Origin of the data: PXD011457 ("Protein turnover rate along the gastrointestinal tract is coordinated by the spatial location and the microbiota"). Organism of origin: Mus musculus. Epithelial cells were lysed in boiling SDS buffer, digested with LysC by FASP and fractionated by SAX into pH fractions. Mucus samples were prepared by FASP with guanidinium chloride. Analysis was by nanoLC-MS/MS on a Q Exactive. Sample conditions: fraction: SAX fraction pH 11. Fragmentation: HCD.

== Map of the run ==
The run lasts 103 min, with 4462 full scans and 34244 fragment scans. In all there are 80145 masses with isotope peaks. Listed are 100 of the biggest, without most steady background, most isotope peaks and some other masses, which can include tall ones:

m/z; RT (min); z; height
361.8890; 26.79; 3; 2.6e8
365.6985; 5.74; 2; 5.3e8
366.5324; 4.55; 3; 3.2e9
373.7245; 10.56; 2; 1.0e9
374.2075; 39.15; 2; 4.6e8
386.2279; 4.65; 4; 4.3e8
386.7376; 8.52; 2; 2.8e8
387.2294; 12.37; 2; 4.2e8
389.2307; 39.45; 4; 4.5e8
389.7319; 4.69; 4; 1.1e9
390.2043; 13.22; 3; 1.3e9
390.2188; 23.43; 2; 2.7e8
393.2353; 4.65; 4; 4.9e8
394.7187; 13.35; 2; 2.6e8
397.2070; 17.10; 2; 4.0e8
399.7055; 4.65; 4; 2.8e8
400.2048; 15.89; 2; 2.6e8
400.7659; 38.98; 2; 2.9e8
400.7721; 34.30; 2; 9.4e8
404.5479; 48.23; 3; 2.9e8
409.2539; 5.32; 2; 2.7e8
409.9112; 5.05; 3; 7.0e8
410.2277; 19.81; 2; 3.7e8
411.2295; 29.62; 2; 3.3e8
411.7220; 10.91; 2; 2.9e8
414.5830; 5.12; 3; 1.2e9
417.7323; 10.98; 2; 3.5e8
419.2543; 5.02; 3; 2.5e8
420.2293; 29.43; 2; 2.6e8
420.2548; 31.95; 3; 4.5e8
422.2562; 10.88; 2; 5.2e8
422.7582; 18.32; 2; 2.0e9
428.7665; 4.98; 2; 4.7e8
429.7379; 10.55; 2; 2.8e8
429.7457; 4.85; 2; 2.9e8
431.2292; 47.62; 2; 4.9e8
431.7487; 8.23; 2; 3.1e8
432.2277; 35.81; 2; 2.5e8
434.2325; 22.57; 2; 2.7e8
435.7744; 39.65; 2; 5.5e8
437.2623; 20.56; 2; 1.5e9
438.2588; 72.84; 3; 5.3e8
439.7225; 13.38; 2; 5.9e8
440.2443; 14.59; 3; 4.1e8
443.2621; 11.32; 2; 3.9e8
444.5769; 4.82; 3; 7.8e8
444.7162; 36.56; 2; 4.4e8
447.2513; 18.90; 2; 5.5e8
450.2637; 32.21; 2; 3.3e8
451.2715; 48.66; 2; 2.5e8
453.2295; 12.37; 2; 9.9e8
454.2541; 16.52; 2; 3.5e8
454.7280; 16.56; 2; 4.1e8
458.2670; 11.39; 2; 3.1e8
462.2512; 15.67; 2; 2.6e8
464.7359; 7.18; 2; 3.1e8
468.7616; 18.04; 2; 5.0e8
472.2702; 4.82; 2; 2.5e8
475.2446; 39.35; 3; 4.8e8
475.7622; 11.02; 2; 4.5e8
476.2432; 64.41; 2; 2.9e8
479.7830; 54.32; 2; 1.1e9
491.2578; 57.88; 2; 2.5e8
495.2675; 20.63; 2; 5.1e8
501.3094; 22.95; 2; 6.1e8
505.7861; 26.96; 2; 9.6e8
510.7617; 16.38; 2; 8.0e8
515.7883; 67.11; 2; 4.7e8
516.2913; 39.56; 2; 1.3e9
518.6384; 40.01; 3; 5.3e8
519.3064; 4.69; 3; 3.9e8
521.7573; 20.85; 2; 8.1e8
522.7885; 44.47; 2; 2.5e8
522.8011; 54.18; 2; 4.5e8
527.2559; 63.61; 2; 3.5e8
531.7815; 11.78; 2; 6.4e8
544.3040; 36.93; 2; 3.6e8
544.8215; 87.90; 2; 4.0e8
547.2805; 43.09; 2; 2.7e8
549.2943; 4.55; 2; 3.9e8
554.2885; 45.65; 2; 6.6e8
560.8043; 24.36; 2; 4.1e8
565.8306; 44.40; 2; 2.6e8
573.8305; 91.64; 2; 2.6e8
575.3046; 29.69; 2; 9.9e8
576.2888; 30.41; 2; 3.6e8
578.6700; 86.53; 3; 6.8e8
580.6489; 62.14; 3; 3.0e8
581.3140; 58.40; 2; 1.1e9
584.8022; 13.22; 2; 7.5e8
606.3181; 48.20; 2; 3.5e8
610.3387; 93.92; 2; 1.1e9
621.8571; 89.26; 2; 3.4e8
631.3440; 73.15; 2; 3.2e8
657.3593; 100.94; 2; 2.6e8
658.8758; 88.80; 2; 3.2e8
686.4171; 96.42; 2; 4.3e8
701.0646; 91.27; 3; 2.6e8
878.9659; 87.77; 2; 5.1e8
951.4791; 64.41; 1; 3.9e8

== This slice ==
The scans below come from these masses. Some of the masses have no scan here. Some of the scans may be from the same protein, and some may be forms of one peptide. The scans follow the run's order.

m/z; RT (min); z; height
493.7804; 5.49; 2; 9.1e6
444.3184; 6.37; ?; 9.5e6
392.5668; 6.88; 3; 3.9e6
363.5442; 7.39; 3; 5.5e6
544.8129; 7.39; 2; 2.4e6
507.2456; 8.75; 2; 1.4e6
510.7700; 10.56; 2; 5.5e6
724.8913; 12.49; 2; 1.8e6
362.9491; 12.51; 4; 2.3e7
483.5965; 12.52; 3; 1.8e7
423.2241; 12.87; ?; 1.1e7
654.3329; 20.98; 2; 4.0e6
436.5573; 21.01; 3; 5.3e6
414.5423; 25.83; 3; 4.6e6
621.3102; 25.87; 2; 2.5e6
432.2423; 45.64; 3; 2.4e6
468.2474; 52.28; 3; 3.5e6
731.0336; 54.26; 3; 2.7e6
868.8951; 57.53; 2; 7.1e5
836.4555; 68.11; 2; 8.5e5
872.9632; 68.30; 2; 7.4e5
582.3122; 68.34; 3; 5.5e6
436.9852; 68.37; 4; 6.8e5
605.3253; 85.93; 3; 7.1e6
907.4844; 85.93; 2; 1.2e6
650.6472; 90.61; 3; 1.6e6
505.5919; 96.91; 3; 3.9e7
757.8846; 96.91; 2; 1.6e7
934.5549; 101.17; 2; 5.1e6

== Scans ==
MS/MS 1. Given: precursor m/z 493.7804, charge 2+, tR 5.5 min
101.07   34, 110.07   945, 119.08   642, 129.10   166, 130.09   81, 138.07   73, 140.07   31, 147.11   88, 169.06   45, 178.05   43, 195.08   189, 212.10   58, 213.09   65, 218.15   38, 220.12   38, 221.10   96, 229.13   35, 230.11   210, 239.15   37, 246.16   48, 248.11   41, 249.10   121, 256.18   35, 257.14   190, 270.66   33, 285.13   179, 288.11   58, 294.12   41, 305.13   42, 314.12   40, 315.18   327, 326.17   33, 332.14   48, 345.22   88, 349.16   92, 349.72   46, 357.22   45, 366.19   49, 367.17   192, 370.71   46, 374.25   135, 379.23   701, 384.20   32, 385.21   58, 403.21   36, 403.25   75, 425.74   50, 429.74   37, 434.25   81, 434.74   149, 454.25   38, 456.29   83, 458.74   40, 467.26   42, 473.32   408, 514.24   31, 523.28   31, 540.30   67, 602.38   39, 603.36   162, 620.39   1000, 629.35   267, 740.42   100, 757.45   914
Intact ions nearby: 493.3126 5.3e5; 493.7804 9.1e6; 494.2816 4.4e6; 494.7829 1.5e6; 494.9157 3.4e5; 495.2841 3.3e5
Call: TQHFVRAK (confidence 99%)
Peak labels: 101.07 immonium Q; 110.07 immonium H; 129.10 y1-H2O; 130.09 y1-NH3; 147.11 y1; 212.10 b2-H2O; 213.09 b2-NH3; 218.15 y2; 230.11 b2; 256.18 VR internal; 257.14 HF-CO internal; 285.13 HF internal; 349.16 b3-H2O; 357.22 y3-NH3; 367.17 b3; 370.71 y6-NH3++; 374.25 y3; 379.23 y6++; 384.20 HFV internal; 385.21 b6++; 403.25 FVR internal; 434.74 y7-NH3++; 456.29 y4-NH3; 473.32 y4; 514.24 b4; 540.30 HFVR internal; 603.36 y5-NH3; 620.39 y5; 740.42 y6-NH3; 757.45 y6

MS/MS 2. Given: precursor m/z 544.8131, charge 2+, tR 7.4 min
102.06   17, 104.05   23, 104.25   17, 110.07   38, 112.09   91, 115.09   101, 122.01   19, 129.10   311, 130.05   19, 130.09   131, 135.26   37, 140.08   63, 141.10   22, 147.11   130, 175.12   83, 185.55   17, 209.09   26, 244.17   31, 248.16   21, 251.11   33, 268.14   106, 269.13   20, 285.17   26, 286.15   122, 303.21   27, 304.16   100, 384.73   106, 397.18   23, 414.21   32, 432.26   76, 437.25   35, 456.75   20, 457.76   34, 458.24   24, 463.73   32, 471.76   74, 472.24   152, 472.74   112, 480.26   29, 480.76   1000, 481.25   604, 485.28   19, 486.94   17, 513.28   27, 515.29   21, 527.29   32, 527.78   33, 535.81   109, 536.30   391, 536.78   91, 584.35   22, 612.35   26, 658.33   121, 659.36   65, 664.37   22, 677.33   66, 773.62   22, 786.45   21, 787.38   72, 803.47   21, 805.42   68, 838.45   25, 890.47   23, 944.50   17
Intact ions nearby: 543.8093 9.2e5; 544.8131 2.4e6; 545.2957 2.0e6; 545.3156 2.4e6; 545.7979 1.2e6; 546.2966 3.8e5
Call: [Acetyl]-SRQVVRSSK (confidence 99%)
Peak labels: 102.06 a1; 112.09 immonium R-NH3; 129.10 y1-H2O; 130.05 b1; 130.09 y1-NH3; 147.11 y1; 268.14 b2-H2O; 269.13 b2-NH3; 286.15 b2; 384.73 b6++; 397.18 b3-NH3; 414.21 b3; 471.76 b8++; 485.28 a4; 513.28 b4; 535.81 p-H2O++; 536.30 p-NH3++; 584.35 a5; 612.35 b5; 786.45 y7-NH3; 803.47 y7; 838.45 b7-NH3
Probably co-isolated: QRMLEERK, charge 2, m/z 545.30; its peaks: 285.17 b2; 303.21 y2; 432.26 y3; 658.33 b5; 787.38 b6; 805.42 y6

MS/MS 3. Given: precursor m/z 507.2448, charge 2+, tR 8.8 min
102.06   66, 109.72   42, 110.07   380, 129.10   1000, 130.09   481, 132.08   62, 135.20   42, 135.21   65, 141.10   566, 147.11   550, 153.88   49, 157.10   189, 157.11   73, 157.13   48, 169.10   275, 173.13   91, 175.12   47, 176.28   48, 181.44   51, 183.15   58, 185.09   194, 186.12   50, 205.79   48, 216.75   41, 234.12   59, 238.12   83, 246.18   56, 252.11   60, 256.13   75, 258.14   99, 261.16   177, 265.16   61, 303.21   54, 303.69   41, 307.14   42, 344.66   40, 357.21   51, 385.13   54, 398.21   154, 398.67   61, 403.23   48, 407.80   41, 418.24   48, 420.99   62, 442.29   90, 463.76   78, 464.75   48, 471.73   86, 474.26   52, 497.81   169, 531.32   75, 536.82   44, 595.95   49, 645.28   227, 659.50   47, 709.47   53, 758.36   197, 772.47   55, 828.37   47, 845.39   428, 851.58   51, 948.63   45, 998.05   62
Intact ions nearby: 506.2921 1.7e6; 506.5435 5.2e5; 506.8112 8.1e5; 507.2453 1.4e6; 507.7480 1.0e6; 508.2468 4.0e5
Call: APSLSC[Carbamidomethyl]HNK (confidence 99%)
Peak labels: 110.07 immonium H; 129.10 y1-H2O; 130.09 y1-NH3; 141.10 a2; 147.11 y1; 157.10 PS-CO internal; 169.10 b2; 185.09 PS internal; 238.12 b3-H2O; 252.11 HN internal; 256.13 b3; 261.16 y2; 385.13 SC[Carbamidomethyl]H internal; 398.21 y3; 471.73 y8++; 645.28 y5; 758.36 y6; 828.37 y7-NH3; 845.39 y7

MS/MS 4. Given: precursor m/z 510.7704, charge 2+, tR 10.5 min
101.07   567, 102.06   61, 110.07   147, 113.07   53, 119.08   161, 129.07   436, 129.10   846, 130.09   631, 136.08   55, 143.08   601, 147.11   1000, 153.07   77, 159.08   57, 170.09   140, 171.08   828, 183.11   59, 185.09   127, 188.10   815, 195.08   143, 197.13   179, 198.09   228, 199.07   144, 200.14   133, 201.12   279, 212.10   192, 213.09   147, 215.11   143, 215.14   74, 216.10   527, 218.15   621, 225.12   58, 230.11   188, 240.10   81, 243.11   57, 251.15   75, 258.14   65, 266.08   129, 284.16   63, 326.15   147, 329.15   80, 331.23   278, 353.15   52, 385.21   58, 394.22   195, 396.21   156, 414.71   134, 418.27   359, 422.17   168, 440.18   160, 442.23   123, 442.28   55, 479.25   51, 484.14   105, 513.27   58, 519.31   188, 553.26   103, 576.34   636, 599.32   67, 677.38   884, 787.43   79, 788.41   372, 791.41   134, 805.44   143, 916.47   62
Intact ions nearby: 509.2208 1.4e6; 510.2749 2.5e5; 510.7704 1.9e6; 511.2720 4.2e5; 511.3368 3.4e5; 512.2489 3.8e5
Call: NTQTGTSLAK (confidence 99%)
Peak labels: 101.07 immonium Q; 129.10 y1-H2O; 130.09 y1-NH3; 147.11 y1; 159.08 TG internal; 188.10 a2; 198.09 b2-H2O; 199.07 b2-NH3; 200.14 y2-H2O; 201.12 y2-NH3; 212.10 TQ-H2O internal; 216.10 b2; 218.15 y2; 230.11 TQ internal; 326.15 b3-H2O; 331.23 y3; 394.22 y8-H2O++; 418.27 y4; 519.31 y5; 576.34 y6; 677.38 y7; 787.43 y8-H2O; 788.41 y8-NH3; 805.44 y8

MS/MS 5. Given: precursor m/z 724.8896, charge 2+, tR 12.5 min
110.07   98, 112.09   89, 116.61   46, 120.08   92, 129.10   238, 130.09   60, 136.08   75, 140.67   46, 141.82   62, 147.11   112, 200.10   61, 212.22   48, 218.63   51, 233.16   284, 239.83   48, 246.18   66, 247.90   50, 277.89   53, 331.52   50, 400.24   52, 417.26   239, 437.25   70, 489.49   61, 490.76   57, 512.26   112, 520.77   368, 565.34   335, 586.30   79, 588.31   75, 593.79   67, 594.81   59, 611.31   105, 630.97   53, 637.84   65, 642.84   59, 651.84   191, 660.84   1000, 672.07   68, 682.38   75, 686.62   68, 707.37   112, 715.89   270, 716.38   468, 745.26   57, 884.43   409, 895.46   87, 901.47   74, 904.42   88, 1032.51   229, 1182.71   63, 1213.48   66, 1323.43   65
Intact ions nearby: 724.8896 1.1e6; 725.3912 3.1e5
Call: FIRHQSDRYVK (confidence 99%)
Peak labels: 110.07 immonium H; 112.09 immonium R-NH3; 120.08 immonium F; 129.10 y1-H2O; 130.09 y1-NH3; 136.08 immonium Y; 147.11 y1; 233.16 a2; 246.18 y2; 400.24 b3-NH3; 417.26 b3; 512.26 b8-NH3++; 520.77 b8++; 565.34 y4; 586.30 y9-NH3++; 593.79 b9-NH3++; 594.81 y9++; 651.84 b10++; 682.38 b5; 715.89 p-H2O++; 716.38 p-NH3++; 884.43 b7; 895.46 y7; 1032.51 y8

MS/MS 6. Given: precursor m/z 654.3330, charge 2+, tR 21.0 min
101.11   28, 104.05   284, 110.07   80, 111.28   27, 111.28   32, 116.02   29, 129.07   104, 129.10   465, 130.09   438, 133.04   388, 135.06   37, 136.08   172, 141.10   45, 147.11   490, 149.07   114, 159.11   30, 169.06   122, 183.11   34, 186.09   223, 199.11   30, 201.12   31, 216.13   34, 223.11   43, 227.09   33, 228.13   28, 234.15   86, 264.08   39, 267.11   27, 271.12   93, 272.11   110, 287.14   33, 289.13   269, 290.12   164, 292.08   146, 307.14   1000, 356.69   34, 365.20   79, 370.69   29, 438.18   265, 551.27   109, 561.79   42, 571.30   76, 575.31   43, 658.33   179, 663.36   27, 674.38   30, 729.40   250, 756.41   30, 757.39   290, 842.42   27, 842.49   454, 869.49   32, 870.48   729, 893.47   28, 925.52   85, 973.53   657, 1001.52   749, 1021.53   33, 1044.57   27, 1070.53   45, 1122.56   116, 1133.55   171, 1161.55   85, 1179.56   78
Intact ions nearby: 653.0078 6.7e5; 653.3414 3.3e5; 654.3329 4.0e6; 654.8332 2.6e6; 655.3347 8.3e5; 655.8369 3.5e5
Call: GQTQRSVLMC[Carbamidomethyl]K (confidence 99%)
Peak labels: 101.11 immonium K; 104.05 immonium M; 129.10 y1-H2O; 130.09 y1-NH3; 133.04 immonium C(cam); 147.11 y1; 169.06 b2-NH3; 186.09 b2; 264.08 MC[Carbamidomethyl]-CO internal; 287.14 b3; 289.13 y2-H2O; 290.12 y2-NH3; 292.08 MC[Carbamidomethyl] internal; 307.14 y2; 370.69 b7-NH3++; 438.18 y3; 551.27 y4; 561.79 y9++; 571.30 b5; 658.33 b6; 729.40 a7; 757.39 b7; 842.49 a8; 870.48 b8; 893.47 y7; 973.53 a9; 1001.52 b9; 1021.53 y8; 1133.55 a10; 1161.55 b10

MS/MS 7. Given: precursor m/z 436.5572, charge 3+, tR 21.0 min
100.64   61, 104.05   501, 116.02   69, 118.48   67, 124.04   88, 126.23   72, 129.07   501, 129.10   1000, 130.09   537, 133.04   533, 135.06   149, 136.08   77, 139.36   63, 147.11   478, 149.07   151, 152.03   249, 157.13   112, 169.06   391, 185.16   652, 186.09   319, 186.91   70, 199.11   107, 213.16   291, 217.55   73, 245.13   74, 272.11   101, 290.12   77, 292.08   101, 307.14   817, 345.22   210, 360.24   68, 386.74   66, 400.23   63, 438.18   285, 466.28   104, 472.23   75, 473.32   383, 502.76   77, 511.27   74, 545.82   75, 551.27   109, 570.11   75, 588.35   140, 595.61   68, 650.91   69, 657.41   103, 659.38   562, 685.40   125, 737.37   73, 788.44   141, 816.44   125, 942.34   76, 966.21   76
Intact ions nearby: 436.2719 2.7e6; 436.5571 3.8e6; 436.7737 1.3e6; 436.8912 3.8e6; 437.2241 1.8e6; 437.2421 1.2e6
Same neutral mass as scan 6, in a different charge state and at about the same time. Recurring here: scan 6's b2, y1, y2, y3 and y4.
Call: GQTQRSVLMC[Carbamidomethyl]K (confidence 99%)
Peak labels: 104.05 immonium M; 129.10 y1-H2O; 130.09 y1-NH3; 133.04 immonium C(cam); 147.11 y1; 169.06 b2-NH3; 186.09 b2; 290.12 y2-NH3; 307.14 y2; 438.18 y3; 502.76 y8-NH3++; 511.27 y8++; 551.27 y4; 737.37 y6

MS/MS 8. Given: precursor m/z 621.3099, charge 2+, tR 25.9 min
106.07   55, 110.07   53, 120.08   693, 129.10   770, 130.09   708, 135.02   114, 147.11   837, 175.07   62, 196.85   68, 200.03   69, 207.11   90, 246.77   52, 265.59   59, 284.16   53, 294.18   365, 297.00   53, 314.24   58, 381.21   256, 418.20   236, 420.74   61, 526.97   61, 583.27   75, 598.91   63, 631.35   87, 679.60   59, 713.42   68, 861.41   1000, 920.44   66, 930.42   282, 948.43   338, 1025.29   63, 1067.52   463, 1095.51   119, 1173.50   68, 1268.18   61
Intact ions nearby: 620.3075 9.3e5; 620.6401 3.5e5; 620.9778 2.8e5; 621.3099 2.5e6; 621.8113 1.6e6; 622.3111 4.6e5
Call: SSSRQLSDSFK (confidence 99%)
Peak labels: 120.08 immonium F; 129.10 y1-H2O; 130.09 y1-NH3; 147.11 y1; 175.07 b2; 294.18 y2; 381.21 y3; 418.20 b4; 583.27 y5; 861.41 b8; 920.44 a9; 930.42 b9-H2O; 948.43 b9; 1067.52 a10; 1095.51 b10

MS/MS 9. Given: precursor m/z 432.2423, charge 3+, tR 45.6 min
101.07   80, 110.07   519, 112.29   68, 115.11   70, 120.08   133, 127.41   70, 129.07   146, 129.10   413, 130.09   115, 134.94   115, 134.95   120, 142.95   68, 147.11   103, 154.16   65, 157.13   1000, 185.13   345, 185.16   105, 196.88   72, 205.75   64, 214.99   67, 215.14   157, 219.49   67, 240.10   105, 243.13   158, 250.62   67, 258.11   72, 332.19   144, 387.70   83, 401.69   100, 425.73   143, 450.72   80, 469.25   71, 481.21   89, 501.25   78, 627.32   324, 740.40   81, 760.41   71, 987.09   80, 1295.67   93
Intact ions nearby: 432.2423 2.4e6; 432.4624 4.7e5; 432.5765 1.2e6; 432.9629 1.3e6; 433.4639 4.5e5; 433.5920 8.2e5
Call: AILEQISAHGQK (confidence 99%)
Peak labels: 101.07 immonium Q; 110.07 immonium H; 129.10 y1-H2O; 130.09 y1-NH3; 147.11 y1; 157.13 a2; 185.13 b2; 215.14 LE-CO internal; 240.10 EQ-H2O internal; 243.13 LE internal; 258.11 EQ internal; 332.19 y3; 425.73 y8-H2O++; 469.25 y4; 627.32 y6; 740.40 y7

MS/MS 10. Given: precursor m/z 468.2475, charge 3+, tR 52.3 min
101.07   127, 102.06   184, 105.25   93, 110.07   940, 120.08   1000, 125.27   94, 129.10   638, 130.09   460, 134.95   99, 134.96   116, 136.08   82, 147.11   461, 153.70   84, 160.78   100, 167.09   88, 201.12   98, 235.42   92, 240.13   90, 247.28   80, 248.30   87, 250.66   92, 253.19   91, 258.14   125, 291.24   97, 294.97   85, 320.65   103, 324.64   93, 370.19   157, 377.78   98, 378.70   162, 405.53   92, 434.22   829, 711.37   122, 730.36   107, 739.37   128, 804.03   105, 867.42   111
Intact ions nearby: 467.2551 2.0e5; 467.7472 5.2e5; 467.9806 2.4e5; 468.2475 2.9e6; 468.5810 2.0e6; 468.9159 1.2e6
Call: HGGRTMVQLFEK (confidence 90%)
Peak labels: 101.07 immonium Q; 102.06 immonium E; 110.07 immonium H; 120.08 immonium F; 129.10 y1-H2O; 130.09 y1-NH3; 147.11 y1; 167.09 a2; 258.14 y2-H2O; 320.65 b6++; 370.19 b7++; 434.22 b8++; 711.37 a7; 739.37 b7; 867.42 b8

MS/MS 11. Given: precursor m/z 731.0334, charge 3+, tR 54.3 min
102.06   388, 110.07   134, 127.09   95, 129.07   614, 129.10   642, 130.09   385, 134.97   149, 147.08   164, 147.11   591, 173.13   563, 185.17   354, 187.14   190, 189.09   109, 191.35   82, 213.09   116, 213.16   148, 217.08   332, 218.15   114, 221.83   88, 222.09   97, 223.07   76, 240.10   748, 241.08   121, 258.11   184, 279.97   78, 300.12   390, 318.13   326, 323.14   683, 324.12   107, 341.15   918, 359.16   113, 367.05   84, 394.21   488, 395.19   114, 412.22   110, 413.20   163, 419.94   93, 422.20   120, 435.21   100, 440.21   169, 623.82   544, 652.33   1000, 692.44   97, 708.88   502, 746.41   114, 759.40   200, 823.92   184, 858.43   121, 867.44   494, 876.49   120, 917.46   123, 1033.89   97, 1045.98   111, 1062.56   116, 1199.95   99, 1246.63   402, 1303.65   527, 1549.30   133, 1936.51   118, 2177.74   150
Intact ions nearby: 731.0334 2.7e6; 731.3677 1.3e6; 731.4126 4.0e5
Call: EQTVSETLGPSGEAVRSSASAK (confidence 99%)
Peak labels: 102.06 a1; 129.10 y1-H2O; 130.09 y1-NH3; 147.11 y1; 189.09 SE-CO internal; 217.08 SE internal; 218.15 y2; 240.10 b2-H2O; 241.08 b2-NH3; 258.11 b2; 300.12 SET-H2O internal; 318.13 SET internal; 341.15 b3-H2O; 359.16 b3; 440.21 b4-H2O; 623.82 y13++; 652.33 y14++; 708.88 y15++; 759.40 y16++; 823.92 y17++; 858.43 y18-H2O++; 867.44 y18++; 876.49 y9; 1062.56 y11; 1246.63 y13; 1303.65 y14

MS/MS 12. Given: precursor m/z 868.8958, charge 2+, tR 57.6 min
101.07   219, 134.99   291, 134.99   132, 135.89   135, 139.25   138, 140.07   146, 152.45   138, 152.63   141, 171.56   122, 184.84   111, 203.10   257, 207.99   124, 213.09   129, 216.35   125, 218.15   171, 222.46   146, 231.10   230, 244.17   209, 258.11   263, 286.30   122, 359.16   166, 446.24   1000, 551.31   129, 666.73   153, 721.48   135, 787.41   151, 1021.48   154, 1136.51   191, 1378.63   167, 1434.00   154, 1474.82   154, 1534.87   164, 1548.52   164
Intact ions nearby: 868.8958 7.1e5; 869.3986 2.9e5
Call: TEQELDSVQC[Carbamidomethyl]TPMAK (confidence 90%)
Peak labels: 101.07 immonium Q; 203.10 a2; 213.09 b2-H2O; 218.15 y2; 231.10 b2; 359.16 b3; 446.24 y4; 1021.48 y9; 1136.51 y10; 1378.63 y12

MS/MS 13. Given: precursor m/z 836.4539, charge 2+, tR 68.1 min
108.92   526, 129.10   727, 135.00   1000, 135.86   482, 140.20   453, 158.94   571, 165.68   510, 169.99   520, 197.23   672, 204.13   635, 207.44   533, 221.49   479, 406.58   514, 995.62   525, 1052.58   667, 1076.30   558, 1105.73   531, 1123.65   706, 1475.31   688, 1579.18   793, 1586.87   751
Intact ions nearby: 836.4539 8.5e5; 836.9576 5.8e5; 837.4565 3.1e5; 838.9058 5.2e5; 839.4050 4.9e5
Call: unassigned

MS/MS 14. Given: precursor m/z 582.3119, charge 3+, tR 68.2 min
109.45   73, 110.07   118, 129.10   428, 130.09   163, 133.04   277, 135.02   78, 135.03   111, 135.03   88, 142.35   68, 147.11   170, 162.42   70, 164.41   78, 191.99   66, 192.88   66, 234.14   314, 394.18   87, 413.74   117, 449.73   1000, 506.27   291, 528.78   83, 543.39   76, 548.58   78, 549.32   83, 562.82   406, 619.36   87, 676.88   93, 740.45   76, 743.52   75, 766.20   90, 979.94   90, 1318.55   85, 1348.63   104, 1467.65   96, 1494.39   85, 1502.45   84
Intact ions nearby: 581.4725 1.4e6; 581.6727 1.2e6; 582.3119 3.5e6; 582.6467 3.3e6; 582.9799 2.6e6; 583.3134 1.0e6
Call: RRIMPEDIIINC[Carbamidomethyl]SK (confidence 99%)
Peak labels: 129.10 y1-H2O; 130.09 y1-NH3; 133.04 immonium C(cam); 147.11 y1; 234.14 y2; 394.18 y3; 449.73 b7++; 506.27 b8++; 562.82 b9++; 619.36 b10++

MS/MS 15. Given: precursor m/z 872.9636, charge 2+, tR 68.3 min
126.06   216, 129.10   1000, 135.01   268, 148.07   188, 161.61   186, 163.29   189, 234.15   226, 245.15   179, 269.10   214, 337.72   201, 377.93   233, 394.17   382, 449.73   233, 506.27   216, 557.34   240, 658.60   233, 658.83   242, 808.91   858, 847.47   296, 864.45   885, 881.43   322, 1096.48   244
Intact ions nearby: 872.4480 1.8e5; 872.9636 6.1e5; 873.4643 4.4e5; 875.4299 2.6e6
Same neutral mass as scan 14, at another charge and at about the same time. The peaks in common include scan 14's b7++, b8++, y2 and y3.
Call: RRIMPEDIIINC[Carbamidomethyl]SK (confidence 90%)
Peak labels: 129.10 y1-H2O; 234.15 y2; 394.17 y3; 449.73 b7++; 506.27 b8++; 557.34 b4; 847.47 y7; 864.45 p-NH3++; 881.43 b7-NH3

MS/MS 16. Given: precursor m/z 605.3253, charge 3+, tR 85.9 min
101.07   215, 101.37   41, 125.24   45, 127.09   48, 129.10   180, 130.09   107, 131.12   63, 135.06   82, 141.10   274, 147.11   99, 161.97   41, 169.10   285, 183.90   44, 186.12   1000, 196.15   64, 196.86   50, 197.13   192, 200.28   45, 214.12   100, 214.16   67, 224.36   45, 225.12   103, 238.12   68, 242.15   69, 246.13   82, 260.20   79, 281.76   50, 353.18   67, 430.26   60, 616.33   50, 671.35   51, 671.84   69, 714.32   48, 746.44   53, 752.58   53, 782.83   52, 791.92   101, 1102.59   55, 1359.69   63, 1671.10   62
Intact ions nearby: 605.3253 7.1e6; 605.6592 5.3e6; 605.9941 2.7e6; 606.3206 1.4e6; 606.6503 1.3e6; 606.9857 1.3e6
Call: NVQLQENEIRGLC[Carbamidomethyl]LK (confidence 99%)
Peak labels: 101.07 immonium Q; 129.10 y1-H2O; 130.09 y1-NH3; 147.11 y1; 186.12 a2; 214.12 b2; 214.16 QL-CO internal; 242.15 QL internal; 260.20 y2; 430.26 y7++; 616.33 y10++; 671.35 y11-H2O++; 671.84 y11-NH3++; 746.44 y6; 791.92 y13-H2O++; 1102.59 y9; 1359.69 y11

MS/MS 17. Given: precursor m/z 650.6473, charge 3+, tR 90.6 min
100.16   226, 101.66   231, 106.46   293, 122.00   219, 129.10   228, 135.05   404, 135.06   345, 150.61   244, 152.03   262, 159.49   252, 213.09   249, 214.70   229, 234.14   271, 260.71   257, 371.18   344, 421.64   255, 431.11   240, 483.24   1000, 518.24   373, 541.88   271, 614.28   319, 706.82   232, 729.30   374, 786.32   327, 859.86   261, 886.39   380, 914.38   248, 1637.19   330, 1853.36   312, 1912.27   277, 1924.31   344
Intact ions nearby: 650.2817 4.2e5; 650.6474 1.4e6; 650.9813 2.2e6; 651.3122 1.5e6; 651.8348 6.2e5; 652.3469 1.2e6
Call: RYYMDGQTPC[Carbamidomethyl]LFIASK (confidence 90%)
Peak labels: 129.10 y1-H2O; 234.14 y2; 371.18 PC[Carbamidomethyl]L internal; 483.24 b3; 518.24 PC[Carbamidomethyl]LF internal; 614.28 b4; 729.30 b5; 786.32 b6; 886.39 a7; 914.38 b7

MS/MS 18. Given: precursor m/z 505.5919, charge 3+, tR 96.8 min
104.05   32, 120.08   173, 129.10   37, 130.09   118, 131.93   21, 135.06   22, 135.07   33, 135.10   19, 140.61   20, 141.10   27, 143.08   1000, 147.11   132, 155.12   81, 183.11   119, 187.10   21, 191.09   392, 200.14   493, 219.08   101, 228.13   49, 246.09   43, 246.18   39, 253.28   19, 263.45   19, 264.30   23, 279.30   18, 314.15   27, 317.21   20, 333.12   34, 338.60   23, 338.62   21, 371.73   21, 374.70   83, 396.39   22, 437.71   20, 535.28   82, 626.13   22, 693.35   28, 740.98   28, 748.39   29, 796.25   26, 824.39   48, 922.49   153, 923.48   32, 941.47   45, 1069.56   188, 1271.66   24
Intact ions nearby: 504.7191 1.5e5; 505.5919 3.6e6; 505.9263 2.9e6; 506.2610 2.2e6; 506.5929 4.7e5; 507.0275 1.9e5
Call: SMNIFGGFRQMVK (confidence 99%)
Peak labels: 104.05 immonium M; 120.08 immonium F; 129.10 y1-H2O; 130.09 y1-NH3; 147.11 y1; 191.09 a2; 219.08 b2; 246.18 y2; 333.12 b3; 535.28 y9++; 922.49 y8; 1069.56 y9

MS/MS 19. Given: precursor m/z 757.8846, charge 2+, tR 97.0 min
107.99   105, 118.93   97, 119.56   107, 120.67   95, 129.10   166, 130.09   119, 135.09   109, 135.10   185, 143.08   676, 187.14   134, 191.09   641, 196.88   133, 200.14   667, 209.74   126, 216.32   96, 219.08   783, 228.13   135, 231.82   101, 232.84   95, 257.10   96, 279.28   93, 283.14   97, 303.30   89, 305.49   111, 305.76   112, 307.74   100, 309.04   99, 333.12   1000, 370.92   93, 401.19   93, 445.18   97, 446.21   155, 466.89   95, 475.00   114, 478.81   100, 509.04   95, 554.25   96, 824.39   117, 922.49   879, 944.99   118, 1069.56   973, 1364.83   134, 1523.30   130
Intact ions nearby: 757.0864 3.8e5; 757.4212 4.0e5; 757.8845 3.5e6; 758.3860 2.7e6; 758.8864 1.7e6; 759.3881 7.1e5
The same neutral mass as scan 18, at another charge and at about the same time. The peaks in common include scan 18's b2, b3, y8 and y9.
Call: SMNIFGGFRQMVK (confidence 90%)
Peak labels: 129.10 y1-H2O; 130.09 y1-NH3; 191.09 a2; 200.14 NI-CO internal; 219.08 b2; 228.13 NI internal; 333.12 b3; 446.21 b4; 922.49 y8; 1069.56 y9

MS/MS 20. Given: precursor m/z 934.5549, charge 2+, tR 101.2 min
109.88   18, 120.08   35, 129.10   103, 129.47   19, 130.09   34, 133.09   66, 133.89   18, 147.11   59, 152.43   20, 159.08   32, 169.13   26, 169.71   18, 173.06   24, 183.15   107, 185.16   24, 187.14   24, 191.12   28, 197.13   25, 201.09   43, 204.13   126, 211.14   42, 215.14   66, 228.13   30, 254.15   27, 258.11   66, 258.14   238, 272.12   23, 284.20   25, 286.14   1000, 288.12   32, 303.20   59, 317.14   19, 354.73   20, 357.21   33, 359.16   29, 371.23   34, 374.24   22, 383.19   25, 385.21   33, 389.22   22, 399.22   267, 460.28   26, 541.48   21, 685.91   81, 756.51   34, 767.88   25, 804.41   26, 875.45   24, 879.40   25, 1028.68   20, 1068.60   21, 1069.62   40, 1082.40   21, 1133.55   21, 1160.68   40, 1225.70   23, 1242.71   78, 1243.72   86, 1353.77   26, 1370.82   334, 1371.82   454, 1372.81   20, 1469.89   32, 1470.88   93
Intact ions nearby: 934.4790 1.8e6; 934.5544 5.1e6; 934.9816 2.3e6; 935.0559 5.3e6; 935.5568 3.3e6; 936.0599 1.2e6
Call: DGLIVPIFQERLLAVGK (confidence 99%)
Peak labels: 120.08 immonium F; 129.10 y1-H2O; 130.09 y1-NH3; 147.11 y1; 169.13 VP-CO internal; 173.06 b2; 183.15 PI-CO internal; 197.13 VP internal; 204.13 y2; 211.14 PI internal; 228.13 AVG internal; 258.11 QE internal; 258.14 a3; 284.20 GLI internal; 286.14 b3; 303.20 y3; 357.21 y4-NH3; 371.23 a4; 374.24 y4; 389.22 IFQ internal; 399.22 b4; 685.91 y12++; 756.51 y7; 1160.68 y10; 1370.82 y12; 1371.82 y12 isotope; 1469.89 y13

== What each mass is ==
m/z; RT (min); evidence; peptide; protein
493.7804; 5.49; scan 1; TQHFVRAK; Fuca1
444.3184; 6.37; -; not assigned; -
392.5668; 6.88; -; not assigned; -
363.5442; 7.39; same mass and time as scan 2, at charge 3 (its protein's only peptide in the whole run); [Acetyl]-SRQVVRSSK; Coro1a (rests on one peptide)
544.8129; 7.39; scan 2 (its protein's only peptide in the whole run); [Acetyl]-SRQVVRSSK; Coro1a (rests on one peptide)
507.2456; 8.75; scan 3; APSLSC[Carbamidomethyl]HNK; Trmt10c
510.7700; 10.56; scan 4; NTQTGTSLAK; Trmt10c
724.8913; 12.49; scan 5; FIRHQSDRYVK; Rpl32 (or a close relative)
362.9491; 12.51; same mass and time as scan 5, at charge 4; FIRHQSDRYVK; Rpl32 (or a close relative)
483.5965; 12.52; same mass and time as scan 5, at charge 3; FIRHQSDRYVK; Rpl32 (or a close relative)
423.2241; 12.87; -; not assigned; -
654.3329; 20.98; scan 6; GQTQRSVLMC[Carbamidomethyl]K; Rhot2
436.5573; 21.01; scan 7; GQTQRSVLMC[Carbamidomethyl]K; Rhot2
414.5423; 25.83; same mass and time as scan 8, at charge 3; SSSRQLSDSFK; Ssrp1
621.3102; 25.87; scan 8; SSSRQLSDSFK; Ssrp1
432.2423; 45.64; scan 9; AILEQISAHGQK; Fam83h
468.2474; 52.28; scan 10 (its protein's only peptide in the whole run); HGGRTMVQLFEK; Srpra (rests on one peptide)
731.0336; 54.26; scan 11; EQTVSETLGPSGEAVRSSASAK; Fam83h
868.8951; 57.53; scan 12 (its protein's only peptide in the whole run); TEQELDSVQC[Carbamidomethyl]TPMAK; Nacc1 (rests on one peptide)
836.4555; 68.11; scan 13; not assigned; -
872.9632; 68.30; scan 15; RRIMPEDIIINC[Carbamidomethyl]SK; Top1
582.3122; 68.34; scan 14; RRIMPEDIIINC[Carbamidomethyl]SK; Top1
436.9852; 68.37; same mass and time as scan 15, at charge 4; RRIMPEDIIINC[Carbamidomethyl]SK; Top1
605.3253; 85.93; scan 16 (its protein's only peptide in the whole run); NVQLQENEIRGLC[Carbamidomethyl]LK; Ppp1cc (rests on one peptide)
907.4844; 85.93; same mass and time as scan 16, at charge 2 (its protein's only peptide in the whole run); NVQLQENEIRGLC[Carbamidomethyl]LK; Ppp1cc (rests on one peptide)
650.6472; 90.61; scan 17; RYYMDGQTPC[Carbamidomethyl]LFIASK; Rhot2
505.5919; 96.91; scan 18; SMNIFGGFRQMVK; Slc25a24
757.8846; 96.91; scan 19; SMNIFGGFRQMVK; Slc25a24
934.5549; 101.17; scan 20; DGLIVPIFQERLLAVGK; Fuca1

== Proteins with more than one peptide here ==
- Scans 1 and 20: 2 peptides of Tissue alpha-L-fucosidase (Fuca1, Q99LJ1). These scans cover residues 189-196 and 330-346 of its 452 residues.
- Scans 3 and 4: 2 peptides of tRNA methyltransferase 10 homolog C (Trmt10c, Q3UFY8). These scans cover residues 40-48 and 311-320 of its 414 residues.
- Scans 6, 7 and 17: 2 peptides of Mitochondrial Rho GTPase 2 (Rhot2, Q8JZN7). These scans cover residues 411-421 and 512-527 of its 620 residues.
- Scans 9 and 11: 2 peptides of Protein FAM83H (Fam83h, Q148V8). These scans cover residues 705-726 and 1074-1085 of its 1209 residues.